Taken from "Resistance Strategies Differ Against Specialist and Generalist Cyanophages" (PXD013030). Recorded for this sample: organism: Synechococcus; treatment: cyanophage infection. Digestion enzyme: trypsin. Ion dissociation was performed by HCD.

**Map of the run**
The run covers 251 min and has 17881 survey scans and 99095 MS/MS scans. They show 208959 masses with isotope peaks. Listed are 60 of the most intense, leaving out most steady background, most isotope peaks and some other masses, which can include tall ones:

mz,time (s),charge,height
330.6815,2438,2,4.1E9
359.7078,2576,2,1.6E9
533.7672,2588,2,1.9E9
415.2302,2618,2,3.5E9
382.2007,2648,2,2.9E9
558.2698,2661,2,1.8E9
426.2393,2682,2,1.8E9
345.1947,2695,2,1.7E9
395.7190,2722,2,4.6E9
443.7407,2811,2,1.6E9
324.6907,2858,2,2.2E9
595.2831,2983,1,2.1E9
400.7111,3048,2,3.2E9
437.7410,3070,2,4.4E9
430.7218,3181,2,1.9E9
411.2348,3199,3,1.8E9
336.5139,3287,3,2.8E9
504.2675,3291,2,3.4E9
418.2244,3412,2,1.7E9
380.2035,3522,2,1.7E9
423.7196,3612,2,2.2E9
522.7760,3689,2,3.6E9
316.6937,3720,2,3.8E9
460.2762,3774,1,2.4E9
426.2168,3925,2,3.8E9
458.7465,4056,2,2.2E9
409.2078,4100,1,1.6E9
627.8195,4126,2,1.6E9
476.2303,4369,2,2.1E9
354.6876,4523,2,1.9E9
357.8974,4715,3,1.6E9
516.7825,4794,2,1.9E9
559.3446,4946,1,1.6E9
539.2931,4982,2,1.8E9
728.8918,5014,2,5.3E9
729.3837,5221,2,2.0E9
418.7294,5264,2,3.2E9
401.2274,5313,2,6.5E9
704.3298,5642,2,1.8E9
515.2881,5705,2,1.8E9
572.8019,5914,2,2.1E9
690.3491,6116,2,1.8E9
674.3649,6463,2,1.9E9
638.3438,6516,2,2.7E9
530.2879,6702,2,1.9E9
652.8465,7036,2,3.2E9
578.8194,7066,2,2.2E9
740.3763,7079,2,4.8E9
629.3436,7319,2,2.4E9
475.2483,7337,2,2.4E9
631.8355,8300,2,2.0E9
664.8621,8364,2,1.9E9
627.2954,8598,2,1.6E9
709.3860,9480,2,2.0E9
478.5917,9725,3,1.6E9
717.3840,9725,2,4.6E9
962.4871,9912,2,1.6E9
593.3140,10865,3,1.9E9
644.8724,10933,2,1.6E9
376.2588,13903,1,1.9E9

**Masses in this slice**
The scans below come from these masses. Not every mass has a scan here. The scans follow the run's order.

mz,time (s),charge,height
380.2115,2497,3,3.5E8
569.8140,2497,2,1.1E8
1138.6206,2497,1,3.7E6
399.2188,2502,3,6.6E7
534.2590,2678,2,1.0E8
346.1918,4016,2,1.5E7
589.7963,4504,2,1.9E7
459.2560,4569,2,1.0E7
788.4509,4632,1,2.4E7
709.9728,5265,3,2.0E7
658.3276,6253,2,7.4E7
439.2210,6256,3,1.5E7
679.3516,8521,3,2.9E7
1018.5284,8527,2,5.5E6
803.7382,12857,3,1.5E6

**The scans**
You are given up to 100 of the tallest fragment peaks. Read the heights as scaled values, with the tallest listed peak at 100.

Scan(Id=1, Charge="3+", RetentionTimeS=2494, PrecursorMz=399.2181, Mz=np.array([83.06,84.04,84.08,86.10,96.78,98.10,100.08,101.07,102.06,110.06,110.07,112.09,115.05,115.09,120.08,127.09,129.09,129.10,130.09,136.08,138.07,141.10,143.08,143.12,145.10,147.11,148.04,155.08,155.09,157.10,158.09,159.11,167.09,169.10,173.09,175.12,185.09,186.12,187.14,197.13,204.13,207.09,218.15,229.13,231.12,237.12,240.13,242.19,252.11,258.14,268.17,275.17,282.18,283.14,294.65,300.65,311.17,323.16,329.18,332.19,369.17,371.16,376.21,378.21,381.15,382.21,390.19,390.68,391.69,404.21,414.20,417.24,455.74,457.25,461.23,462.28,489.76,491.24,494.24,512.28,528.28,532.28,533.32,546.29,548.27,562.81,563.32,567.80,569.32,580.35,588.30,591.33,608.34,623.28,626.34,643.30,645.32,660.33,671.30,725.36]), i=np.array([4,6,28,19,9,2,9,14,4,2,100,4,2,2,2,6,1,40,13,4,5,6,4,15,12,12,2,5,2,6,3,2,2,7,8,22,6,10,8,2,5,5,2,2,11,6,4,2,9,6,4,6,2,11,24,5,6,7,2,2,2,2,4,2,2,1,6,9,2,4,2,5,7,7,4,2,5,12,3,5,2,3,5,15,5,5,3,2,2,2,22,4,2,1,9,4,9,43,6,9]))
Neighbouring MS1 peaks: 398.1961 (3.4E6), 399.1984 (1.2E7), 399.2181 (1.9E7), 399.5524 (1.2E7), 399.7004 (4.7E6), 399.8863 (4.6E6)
Ion assignments:
| m/z | ion |
|---|---|
| 147.11 | y(1) |
| 218.15 | y(2) |
| 275.17 | y(3) |
| 404.21 | y(4) |
| 491.24 | y(5) |
| 588.30 | y(6) |
| 294.65 | y(6)++ |
| 725.36 | y(7) |
| 455.74 | y(8)++ |
| 512.28 | y(9)++ |
| 562.81 | y(10)++ |
| 173.09 | b(2) |
| 129.10 | y(1)-H2O |
| 130.09 | y(1)-NH3 |
| 258.14 | y(3)-NH3 |
| 237.12 | y(5)-H2O++ |
| 155.08 | b(2)-H2O |
| 268.17 | b(3)-H2O |
| 591.33 | b(5)-NH3 |
| 145.10 | a(2) |
| 371.16 | int. PSEG |
| 533.32 | int. IK[+57.0215]HP |
| 84.04 | E-H2O immonium |
| 84.08 | K-NH3 immonium |
| 86.10 | L/I immonium |
| 102.06 | E immonium |
| 110.07 | H immonium |
Putative peptide: ATIK[+57.0215]HPSEGAK (possible); or ATIKH[+57.0215]PSEGAK (unlikely)

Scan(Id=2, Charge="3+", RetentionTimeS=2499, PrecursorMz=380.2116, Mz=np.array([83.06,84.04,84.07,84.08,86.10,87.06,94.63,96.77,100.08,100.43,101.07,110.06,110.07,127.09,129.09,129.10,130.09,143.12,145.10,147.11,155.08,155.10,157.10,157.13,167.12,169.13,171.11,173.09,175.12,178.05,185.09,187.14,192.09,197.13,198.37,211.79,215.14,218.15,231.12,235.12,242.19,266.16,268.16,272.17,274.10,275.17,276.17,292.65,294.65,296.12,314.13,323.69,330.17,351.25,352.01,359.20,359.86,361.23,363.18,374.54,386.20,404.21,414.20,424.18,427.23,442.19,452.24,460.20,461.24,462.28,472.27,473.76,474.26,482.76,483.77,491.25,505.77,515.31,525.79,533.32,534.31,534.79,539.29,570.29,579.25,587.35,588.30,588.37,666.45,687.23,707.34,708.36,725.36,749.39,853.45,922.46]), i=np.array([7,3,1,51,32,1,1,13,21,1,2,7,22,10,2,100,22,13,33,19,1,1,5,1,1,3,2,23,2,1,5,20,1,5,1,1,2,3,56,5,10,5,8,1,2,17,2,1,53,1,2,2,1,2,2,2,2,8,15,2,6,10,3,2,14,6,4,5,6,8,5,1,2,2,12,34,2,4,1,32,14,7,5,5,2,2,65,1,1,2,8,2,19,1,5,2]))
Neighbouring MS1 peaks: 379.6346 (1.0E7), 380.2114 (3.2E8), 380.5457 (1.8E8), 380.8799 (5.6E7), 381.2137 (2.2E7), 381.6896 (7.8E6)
Ion assignments:
| m/z | ion |
|---|---|
| 147.11 | y(1) |
| 218.15 | y(2) |
| 275.17 | y(3) |
| 404.21 | y(4) |
| 491.25 | y(5) |
| 588.30 | y(6) |
| 294.65 | y(6)++ |
| 725.36 | y(7) |
| 363.18 | y(7)++ |
| 853.45 | y(8) |
| 427.23 | y(8)++ |
| 483.77 | y(9)++ |
| 173.09 | b(2) |
| 276.17 | b(5)++ |
| 461.24 | b(9)++ |
| 129.10 | y(1)-H2O |
| 130.09 | y(1)-NH3 |
| 386.20 | y(4)-H2O |
| 570.29 | y(6)-H2O |
| 707.34 | y(7)-H2O |
| 155.08 | b(2)-H2O |
| 268.16 | b(3)-H2O |
| 533.32 | b(5)-H2O |
| 359.20 | b(7)-H2O++ |
| 452.24 | b(9)-H2O++ |
| 145.10 | a(2) |
| 374.54 | prec-NH3+++ |
| 157.10 | int. PS-CO |
| 185.09 | int. PS |
| 187.14 | int. TI-CO |
| 197.13 | int. TI-H2O |
| 215.14 | int. TI |
| 235.12 | int. HP |
| 242.19 | int. IK |
| 266.16 | int. KH |
| 274.10 | int. SEG |
| 314.13 | int. PSE |
| 442.19 | int. PSEGA |
| 84.04 | E-H2O immonium |
| 84.08 | K-NH3 immonium |
| 86.10 | L/I immonium |
| 110.07 | H immonium |
Putative peptide: ATIKHPSEGAK (confident)

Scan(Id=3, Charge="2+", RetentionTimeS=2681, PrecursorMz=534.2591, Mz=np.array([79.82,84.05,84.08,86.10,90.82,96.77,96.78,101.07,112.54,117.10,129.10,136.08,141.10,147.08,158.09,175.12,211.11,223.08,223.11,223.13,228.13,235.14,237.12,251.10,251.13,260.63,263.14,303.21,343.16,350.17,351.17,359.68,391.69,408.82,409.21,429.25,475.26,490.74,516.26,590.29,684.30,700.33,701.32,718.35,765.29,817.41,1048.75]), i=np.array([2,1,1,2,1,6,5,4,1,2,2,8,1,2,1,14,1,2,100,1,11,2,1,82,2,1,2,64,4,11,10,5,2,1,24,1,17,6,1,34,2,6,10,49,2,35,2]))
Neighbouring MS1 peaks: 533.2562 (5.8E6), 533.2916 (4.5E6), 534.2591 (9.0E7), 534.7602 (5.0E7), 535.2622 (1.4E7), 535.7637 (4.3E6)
Ion assignments: none
Putative peptide: unidentified

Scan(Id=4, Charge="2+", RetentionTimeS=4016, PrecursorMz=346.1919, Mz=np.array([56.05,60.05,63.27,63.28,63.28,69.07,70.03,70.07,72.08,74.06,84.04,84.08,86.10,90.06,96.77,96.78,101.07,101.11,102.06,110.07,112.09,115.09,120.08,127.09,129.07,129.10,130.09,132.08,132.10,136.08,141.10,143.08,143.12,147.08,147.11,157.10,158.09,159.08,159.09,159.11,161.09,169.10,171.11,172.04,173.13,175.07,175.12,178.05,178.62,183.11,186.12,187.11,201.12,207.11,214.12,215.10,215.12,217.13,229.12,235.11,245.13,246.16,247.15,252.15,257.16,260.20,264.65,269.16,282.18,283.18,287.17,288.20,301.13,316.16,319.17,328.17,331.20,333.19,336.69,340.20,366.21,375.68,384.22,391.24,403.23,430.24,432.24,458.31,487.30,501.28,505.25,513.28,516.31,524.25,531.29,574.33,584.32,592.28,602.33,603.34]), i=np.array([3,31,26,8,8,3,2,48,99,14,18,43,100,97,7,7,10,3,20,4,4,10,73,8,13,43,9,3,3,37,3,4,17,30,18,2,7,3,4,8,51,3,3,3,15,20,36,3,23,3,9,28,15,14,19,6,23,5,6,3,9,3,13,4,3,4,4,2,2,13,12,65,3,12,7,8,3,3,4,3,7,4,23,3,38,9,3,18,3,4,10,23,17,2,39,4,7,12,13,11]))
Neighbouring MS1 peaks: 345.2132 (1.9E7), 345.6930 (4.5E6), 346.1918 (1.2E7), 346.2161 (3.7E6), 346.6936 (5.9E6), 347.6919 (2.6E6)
Ion assignments:
| m/z | ion |
|---|---|
| 90.06 | y(1) |
| 161.09 | y(2) |
| 186.12 | b(2) |
| 287.17 | b(3) |
| 384.22 | b(4) |
| 531.29 | b(5) |
| 602.33 | b(6) |
| 143.08 | y(2)-H2O |
| 169.10 | b(2)-NH3 |
| 269.16 | b(3)-H2O |
| 366.21 | b(4)-H2O |
| 513.28 | b(5)-H2O |
| 584.32 | b(6)-H2O |
| 101.11 | a(1) |
| 574.33 | a(6) |
| 316.16 | int. PFA |
| 70.07 | P immonium |
| 74.06 | T immonium |
| 84.08 | K-NH3 immonium |
| 120.08 | F immonium |
Putative peptide: KGTPFAA (probable)

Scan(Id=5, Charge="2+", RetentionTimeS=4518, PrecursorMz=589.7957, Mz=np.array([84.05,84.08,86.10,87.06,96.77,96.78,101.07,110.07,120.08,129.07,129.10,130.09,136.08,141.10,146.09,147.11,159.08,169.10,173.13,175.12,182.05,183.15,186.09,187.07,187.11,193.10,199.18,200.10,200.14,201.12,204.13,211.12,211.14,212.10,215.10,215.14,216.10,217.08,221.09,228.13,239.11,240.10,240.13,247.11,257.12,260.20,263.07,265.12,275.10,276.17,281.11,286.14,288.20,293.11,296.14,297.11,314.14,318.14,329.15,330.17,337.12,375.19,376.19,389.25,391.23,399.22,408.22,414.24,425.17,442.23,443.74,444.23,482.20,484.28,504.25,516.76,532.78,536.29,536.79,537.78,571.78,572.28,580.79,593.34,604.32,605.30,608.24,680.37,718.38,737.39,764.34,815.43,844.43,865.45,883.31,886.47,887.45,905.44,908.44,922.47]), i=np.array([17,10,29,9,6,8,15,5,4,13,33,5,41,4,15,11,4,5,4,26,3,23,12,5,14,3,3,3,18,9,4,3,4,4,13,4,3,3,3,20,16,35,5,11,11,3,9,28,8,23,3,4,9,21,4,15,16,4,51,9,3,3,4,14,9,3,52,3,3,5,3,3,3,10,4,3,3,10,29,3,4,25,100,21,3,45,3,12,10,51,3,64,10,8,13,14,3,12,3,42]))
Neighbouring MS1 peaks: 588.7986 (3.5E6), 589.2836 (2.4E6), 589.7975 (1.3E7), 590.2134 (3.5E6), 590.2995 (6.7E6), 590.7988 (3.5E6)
Ion assignments:
| m/z | ion |
|---|---|
| 175.12 | y(1) |
| 276.17 | y(2) |
| 389.25 | y(3) |
| 593.34 | y(5) |
| 680.37 | y(6) |
| 737.39 | y(7) |
| 865.45 | y(8) |
| 922.47 | y(9) |
| 257.12 | b(2) |
| 314.14 | b(3) |
| 905.44 | y(9)-NH3 |
| 516.76 | y(10)-H2O++ |
| 239.11 | b(2)-H2O |
| 240.10 | b(2)-NH3 |
| 296.14 | b(3)-H2O |
| 425.17 | b(4)-NH3 |
| 482.20 | b(5)-NH3 |
| 101.07 | a(1) |
| 580.79 | prec-H2O++ |
| 84.05 | Q-NH3 immonium |
| 86.10 | L/I immonium |
| 120.08 | F immonium |
Putative peptide: QQGQGSGFITR (probable)

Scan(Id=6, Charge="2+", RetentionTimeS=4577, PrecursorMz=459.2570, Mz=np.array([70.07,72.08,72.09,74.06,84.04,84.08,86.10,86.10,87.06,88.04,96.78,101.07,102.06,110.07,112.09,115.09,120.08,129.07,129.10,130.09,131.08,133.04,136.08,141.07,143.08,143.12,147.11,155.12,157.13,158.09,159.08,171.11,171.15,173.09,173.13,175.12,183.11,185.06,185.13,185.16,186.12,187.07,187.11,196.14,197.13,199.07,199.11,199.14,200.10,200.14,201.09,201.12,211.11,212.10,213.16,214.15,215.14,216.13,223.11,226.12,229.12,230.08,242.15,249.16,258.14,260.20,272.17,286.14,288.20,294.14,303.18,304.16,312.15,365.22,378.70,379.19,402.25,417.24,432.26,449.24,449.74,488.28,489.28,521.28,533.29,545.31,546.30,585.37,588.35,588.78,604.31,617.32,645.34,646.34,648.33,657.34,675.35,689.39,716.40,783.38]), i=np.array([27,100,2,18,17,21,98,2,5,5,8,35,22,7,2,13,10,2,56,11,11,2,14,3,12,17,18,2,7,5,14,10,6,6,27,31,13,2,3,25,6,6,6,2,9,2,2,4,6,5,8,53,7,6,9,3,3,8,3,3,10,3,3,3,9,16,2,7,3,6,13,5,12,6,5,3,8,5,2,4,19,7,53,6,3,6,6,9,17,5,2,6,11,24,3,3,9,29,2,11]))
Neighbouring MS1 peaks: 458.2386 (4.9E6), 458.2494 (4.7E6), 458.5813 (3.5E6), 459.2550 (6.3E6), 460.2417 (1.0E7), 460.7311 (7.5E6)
Ion assignments:
| m/z | ion |
|---|---|
| 175.12 | y(1) |
| 303.18 | y(3) |
| 402.25 | y(4) |
| 489.28 | y(5) |
| 588.35 | y(6) |
| 689.39 | y(7) |
| 229.12 | b(2) |
| 158.09 | y(1)-NH3 |
| 211.11 | b(2)-H2O |
| 312.15 | b(3)-H2O |
| 102.06 | a(1) |
| 201.12 | a(2) |
| 258.14 | int. SVA |
| 72.08 | V immonium |
| 74.06 | T immonium |
| 84.04 | E-H2O immonium |
| 112.09 | R-NH3 immonium |
Putative peptide: EVTVSVAGR (confident)

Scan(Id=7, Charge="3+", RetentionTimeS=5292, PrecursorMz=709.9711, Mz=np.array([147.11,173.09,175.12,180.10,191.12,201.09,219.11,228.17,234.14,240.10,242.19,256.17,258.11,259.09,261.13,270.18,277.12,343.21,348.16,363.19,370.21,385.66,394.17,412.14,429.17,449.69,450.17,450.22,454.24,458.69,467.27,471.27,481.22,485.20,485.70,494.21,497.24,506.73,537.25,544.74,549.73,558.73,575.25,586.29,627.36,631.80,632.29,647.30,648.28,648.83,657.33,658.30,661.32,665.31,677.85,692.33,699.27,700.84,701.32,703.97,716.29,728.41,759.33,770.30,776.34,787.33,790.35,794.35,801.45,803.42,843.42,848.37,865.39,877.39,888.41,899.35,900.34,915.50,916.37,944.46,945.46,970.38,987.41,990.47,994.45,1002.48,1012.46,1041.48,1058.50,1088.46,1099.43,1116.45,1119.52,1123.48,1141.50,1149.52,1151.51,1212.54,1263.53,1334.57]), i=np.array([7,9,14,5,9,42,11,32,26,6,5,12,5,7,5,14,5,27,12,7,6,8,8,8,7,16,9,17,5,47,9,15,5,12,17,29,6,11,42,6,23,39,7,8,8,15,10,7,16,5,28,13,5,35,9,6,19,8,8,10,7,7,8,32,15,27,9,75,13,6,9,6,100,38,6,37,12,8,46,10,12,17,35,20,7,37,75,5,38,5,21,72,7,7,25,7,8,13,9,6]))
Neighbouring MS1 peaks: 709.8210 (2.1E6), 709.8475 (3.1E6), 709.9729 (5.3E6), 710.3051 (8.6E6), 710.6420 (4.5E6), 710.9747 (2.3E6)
Ion assignments:
| m/z | ion |
|---|---|
| 147.11 | y(1) |
| 234.14 | y(2) |
| 363.19 | y(3) |
| 450.22 | y(4) |
| 537.25 | y(5) |
| 665.31 | y(6) |
| 794.35 | y(7) |
| 865.39 | y(8) |
| 1012.46 | y(9) |
| 506.73 | y(9)++ |
| 1141.50 | y(10) |
| 1212.54 | y(11) |
| 716.29 | b(6) |
| 787.33 | b(7) |
| 394.17 | b(7)++ |
| 916.37 | b(8) |
| 458.69 | b(8)++ |
| 987.41 | b(9) |
| 494.21 | b(9)++ |
| 1116.45 | b(10) |
| 558.73 | b(10)++ |
| 1263.53 | b(11) |
| 1334.57 | b(12) |
| 173.09 | y(3)-H2O++ |
| 647.30 | y(6)-H2O |
| 648.28 | y(6)-NH3 |
| 776.34 | y(7)-H2O |
| 848.37 | y(8)-NH3 |
| 994.45 | y(9)-H2O |
| 1123.48 | y(10)-H2O |
| 699.27 | b(6)-NH3 |
| 770.30 | b(7)-NH3 |
| 385.66 | b(7)-NH3++ |
| 899.35 | b(8)-NH3 |
| 449.69 | b(8)-H2O++ |
| 450.17 | b(8)-NH3++ |
| 970.38 | b(9)-NH3 |
| 485.20 | b(9)-H2O++ |
| 485.70 | b(9)-NH3++ |
| 1099.43 | b(10)-NH3 |
| 549.73 | b(10)-H2O++ |
| 1088.46 | a(10) |
| 703.97 | prec-H2O+++ |
| 191.12 | int. FA-CO |
| 201.09 | int. AE |
| 219.11 | int. FA |
| 240.10 | int. EQ-H2O |
| 258.11 | int. EQ |
| 277.12 | int. EF |
| 348.16 | int. AEF |
Putative peptide: QDRD[+57.0215]SGAEAEFAEQSSESK (unlikely); or QD[+57.0215]RDSGAEAEFAEQSSESK (unlikely)

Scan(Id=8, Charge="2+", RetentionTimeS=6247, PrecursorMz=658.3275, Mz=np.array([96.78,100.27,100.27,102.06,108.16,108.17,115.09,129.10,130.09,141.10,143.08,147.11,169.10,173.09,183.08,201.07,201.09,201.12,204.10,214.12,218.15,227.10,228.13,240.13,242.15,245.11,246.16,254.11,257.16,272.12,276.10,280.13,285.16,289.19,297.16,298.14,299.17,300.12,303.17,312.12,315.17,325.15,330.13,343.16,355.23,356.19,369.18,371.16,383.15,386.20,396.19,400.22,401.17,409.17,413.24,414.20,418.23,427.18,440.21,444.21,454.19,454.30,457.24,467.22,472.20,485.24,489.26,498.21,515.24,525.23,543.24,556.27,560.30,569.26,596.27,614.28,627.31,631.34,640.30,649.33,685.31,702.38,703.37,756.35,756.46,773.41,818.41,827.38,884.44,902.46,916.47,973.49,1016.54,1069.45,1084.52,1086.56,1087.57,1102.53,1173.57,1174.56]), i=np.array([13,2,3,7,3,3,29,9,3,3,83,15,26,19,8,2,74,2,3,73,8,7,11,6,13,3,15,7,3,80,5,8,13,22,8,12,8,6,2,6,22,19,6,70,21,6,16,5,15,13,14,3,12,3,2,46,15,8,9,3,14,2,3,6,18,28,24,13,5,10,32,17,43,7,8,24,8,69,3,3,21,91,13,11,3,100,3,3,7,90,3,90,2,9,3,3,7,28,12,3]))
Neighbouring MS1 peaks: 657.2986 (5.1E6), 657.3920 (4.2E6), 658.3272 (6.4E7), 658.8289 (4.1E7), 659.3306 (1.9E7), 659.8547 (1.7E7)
Ion assignments:
| m/z | ion |
|---|---|
| 147.11 | y(1) |
| 218.15 | y(2) |
| 289.19 | y(3) |
| 418.23 | y(4) |
| 489.26 | y(5) |
| 560.30 | y(6) |
| 631.34 | y(7) |
| 702.38 | y(8) |
| 773.41 | y(9) |
| 902.46 | y(10) |
| 973.49 | y(11) |
| 1102.53 | y(12) |
| 1173.57 | y(13) |
| 143.08 | b(2) |
| 214.12 | b(3) |
| 343.16 | b(4) |
| 414.20 | b(5) |
| 543.24 | b(6) |
| 614.28 | b(7) |
| 685.31 | b(8) |
| 756.35 | b(9) |
| 827.38 | b(10) |
| 129.10 | y(1)-H2O |
| 130.09 | y(1)-NH3 |
| 201.12 | y(2)-NH3 |
| 400.22 | y(4)-H2O |
| 884.44 | y(10)-H2O |
| 1084.52 | y(12)-H2O |
| 325.15 | b(4)-H2O |
| 396.19 | b(5)-H2O |
| 525.23 | b(6)-H2O |
| 596.27 | b(7)-H2O |
| 115.09 | a(2) |
| 315.17 | a(4) |
| 386.20 | a(5) |
| 515.24 | a(6) |
| 173.09 | int. AE-CO |
| 183.08 | int. AE-H2O |
| 201.09 | int. AE |
| 254.11 | int. AAE-H2O |
| 272.12 | int. AAE |
| 285.16 | int. AAAA |
| 312.12 | int. EAE-H2O |
| 330.13 | int. EAE |
| 401.17 | int. AEAE |
| 102.06 | E immonium |
Putative peptide: AAAEAEAAAAAEAAK (confident)

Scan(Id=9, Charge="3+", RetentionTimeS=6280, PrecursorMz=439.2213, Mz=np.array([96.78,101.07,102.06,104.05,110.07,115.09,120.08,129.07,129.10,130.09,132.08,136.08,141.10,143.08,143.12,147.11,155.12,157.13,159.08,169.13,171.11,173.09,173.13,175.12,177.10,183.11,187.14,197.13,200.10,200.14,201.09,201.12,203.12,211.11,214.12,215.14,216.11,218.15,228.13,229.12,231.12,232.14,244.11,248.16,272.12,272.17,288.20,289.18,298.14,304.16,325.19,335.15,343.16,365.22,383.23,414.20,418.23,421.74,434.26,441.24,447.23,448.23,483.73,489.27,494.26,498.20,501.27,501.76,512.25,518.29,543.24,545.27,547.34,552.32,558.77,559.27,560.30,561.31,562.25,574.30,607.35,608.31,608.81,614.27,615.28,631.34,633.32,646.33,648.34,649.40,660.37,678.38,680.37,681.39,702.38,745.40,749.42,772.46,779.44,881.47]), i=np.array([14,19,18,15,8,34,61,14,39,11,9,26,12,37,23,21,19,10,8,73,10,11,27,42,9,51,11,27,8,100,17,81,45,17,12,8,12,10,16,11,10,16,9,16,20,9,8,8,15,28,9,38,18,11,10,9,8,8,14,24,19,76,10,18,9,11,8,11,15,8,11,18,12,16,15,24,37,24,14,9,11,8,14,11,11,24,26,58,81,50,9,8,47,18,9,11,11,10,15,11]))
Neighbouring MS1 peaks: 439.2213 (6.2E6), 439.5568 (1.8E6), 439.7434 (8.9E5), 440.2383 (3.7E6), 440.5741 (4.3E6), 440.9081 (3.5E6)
Same neutral mass as scan 8, at another charge. Recurring here: that scan's y(1), y(2), y(3), y(4), y(5), y(6), y(7) and y(8).
Ion assignments:
| m/z | ion |
|---|---|
| 147.11 | y(1) |
| 218.15 | y(2) |
| 289.18 | y(3) |
| 418.23 | y(4) |
| 489.27 | y(5) |
| 560.30 | y(6) |
| 631.34 | y(7) |
| 702.38 | y(8) |
| 143.08 | b(2) |
| 214.12 | b(3) |
| 343.16 | b(4) |
| 414.20 | b(5) |
| 543.24 | b(6) |
| 614.27 | b(7) |
| 129.10 | y(1)-H2O |
| 130.09 | y(1)-NH3 |
| 200.14 | y(2)-H2O |
| 201.12 | y(2)-NH3 |
| 115.09 | a(2) |
| 102.06 | E immonium |
Putative peptide: AAAEAEAAAAAEAAK (confident)

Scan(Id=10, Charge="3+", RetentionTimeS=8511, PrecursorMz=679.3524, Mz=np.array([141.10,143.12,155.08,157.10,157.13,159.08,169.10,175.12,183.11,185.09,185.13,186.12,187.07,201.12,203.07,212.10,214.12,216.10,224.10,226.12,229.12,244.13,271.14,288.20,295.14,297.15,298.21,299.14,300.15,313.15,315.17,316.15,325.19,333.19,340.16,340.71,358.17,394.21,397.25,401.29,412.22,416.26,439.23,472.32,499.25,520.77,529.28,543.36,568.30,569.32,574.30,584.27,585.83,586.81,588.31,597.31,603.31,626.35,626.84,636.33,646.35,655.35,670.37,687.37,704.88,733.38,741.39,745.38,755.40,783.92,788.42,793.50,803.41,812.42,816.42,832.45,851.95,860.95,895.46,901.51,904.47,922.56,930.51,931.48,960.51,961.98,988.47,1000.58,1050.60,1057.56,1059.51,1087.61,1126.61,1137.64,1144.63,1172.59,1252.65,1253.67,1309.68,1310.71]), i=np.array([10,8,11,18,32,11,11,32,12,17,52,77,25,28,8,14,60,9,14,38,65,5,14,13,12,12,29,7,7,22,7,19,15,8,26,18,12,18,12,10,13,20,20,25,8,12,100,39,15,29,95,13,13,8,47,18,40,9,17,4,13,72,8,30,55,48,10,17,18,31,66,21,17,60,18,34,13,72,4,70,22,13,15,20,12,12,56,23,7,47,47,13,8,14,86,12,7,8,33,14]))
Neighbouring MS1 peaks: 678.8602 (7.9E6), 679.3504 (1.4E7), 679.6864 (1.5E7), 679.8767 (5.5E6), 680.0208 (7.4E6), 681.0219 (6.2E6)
Ion assignments:
| m/z | ion |
|---|---|
| 175.12 | y(1) |
| 288.20 | y(2) |
| 401.29 | y(3) |
| 472.32 | y(4) |
| 543.36 | y(5) |
| 340.71 | y(6)++ |
| 793.50 | y(7) |
| 397.25 | y(7)++ |
| 922.56 | y(8) |
| 1050.60 | y(9) |
| 1137.64 | y(10) |
| 569.32 | y(10)++ |
| 1252.65 | y(11) |
| 626.84 | y(11)++ |
| 1309.68 | y(12) |
| 655.35 | y(12)++ |
| 704.88 | y(13)++ |
| 755.40 | y(14)++ |
| 783.92 | y(15)++ |
| 812.42 | y(16)++ |
| 860.95 | y(17)++ |
| 574.30 | y(17)+++ |
| 904.47 | y(18)++ |
| 603.31 | y(18)+++ |
| 961.98 | y(19)++ |
| 229.12 | b(2) |
| 316.15 | b(3) |
| 931.48 | b(19)++ |
| 646.35 | y(12)-H2O++ |
| 803.41 | y(16)-H2O++ |
| 851.95 | y(17)-H2O++ |
| 895.46 | y(18)-H2O++ |
| 201.12 | a(2) |
| 212.10 | int. PGG |
| 216.10 | int. GGT |
| 298.21 | int. ALL |
| 299.14 | int. SPGG |
| 313.15 | int. PGGT |
| 315.17 | int. GGTV |
| 412.22 | int. PGGTV |
Putative peptide: IDSPGGTVGDSQEIHAALLR (confident)
Looks chimeric with: GELPQVSEALASR, charge 2, m/z 678.86; its peaks: b(2) 187.07, b(3) 300.15, y(3) 333.19, y(7) 733.38, y(8) 832.45, y(9) 960.51, y(10) 1057.56

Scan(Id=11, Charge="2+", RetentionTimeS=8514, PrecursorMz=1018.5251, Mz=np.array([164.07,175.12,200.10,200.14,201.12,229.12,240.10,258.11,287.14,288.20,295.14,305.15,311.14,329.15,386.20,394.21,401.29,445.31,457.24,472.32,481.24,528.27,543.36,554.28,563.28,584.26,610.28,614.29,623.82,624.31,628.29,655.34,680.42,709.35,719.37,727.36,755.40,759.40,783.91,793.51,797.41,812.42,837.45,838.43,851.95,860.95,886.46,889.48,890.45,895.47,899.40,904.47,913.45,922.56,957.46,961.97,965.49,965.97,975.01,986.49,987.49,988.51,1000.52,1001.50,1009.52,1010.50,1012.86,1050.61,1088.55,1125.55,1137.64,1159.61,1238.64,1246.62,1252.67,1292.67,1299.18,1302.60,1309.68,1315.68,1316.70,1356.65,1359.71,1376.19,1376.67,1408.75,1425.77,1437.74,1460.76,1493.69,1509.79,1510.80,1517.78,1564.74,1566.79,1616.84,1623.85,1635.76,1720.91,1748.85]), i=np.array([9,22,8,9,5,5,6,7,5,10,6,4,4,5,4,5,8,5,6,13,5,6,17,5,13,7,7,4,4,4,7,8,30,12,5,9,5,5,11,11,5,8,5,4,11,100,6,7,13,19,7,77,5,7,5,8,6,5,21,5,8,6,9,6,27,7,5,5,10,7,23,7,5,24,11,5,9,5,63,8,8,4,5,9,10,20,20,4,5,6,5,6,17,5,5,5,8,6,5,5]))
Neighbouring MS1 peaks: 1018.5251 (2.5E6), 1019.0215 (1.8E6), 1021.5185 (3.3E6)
The same neutral mass as scan 10, in a different charge state and at about the same time. Recurring here: that scan's y(12), y(12)++, y(14)++, y(15)++, y(16)++, y(17)++, y(18)++ and y(19)++.
Ion assignments:
| m/z | ion |
|---|---|
| 175.12 | y(1) |
| 288.20 | y(2) |
| 401.29 | y(3) |
| 472.32 | y(4) |
| 543.36 | y(5) |
| 680.42 | y(6) |
| 793.51 | y(7) |
| 922.56 | y(8) |
| 1050.61 | y(9) |
| 1137.64 | y(10) |
| 1252.67 | y(11) |
| 1309.68 | y(12) |
| 655.34 | y(12)++ |
| 1408.75 | y(13) |
| 1509.79 | y(14) |
| 755.40 | y(14)++ |
| 783.91 | y(15)++ |
| 1623.85 | y(16) |
| 812.42 | y(16)++ |
| 1720.91 | y(17) |
| 860.95 | y(17)++ |
| 904.47 | y(18)++ |
| 961.97 | y(19)++ |
| 229.12 | b(2) |
| 628.29 | b(7) |
| 727.36 | b(8) |
| 899.40 | b(10) |
| 1356.65 | b(14) |
| 1493.69 | b(15) |
| 1564.74 | b(16) |
| 1635.76 | b(17) |
| 1748.85 | b(18) |
| 1292.67 | y(12)-NH3 |
| 851.95 | y(17)-H2O++ |
| 895.47 | y(18)-H2O++ |
| 610.28 | b(7)-H2O |
| 709.35 | b(8)-H2O |
| 201.12 | a(2) |
| 1009.52 | prec-H2O++ |
| 240.10 | int. QE-H2O |
| 258.11 | int. QE |
| 1510.80 | y(14) iso1 |
Putative peptide: IDSPGGTVGDSQEIHAALLR (confident)

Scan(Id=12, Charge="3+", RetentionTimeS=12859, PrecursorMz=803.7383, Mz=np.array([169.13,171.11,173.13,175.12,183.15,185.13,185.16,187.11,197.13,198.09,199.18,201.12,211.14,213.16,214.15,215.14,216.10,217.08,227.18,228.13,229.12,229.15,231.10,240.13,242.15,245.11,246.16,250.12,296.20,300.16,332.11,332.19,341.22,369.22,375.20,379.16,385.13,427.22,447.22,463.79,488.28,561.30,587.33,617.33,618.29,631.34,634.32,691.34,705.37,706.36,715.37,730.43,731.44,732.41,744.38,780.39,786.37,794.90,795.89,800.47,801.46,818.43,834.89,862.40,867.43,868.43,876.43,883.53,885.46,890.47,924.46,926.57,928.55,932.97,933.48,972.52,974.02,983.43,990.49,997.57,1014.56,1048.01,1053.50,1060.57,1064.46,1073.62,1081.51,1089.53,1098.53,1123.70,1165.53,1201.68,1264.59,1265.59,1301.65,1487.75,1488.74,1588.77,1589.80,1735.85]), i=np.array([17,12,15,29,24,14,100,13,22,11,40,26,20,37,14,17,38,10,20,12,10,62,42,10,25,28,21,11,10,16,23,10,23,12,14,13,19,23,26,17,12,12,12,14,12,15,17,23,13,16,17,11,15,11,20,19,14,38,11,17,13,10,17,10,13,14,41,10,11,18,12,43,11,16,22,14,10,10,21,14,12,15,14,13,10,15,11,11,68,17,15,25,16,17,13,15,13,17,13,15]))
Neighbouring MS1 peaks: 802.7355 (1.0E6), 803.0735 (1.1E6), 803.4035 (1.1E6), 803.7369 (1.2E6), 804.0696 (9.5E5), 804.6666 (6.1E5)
Ion assignments:
| m/z | ion |
|---|---|
| 175.12 | y(1) |
| 246.16 | y(2) |
| 375.20 | y(3) |
| 488.28 | y(4) |
| 617.33 | y(5) |
| 780.39 | y(6) |
| 1098.53 | y(18)++ |
| 213.16 | b(2) |
| 341.22 | b(3) |
| 890.47 | y(7)-H2O |
| 1089.53 | y(18)-H2O++ |
| 185.16 | a(2) |
Putative peptide: LVQNDTYTSIHVEKYEIEAR at M+1 (probable)

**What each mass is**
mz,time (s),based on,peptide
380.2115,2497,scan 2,ATIKHPSEGAK
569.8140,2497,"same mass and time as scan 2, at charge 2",ATIKHPSEGAK
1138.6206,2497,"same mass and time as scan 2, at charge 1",ATIKHPSEGAK
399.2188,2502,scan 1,ATIK[+57.0215]HPSEGAK (uncertain)
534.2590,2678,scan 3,unknown
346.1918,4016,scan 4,KGTPFAA
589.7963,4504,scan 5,QQGQGSGFITR
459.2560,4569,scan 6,EVTVSVAGR
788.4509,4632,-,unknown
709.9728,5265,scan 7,QDRD[+57.0215]SGAEAEFAEQSSESK (only a guess)
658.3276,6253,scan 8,AAAEAEAAAAAEAAK
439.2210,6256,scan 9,AAAEAEAAAAAEAAK
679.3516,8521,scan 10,IDSPGGTVGDSQEIHAALLR
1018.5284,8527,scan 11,IDSPGGTVGDSQEIHAALLR
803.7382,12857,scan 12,LVQNDTYTSIHVEKYEIEAR at M+1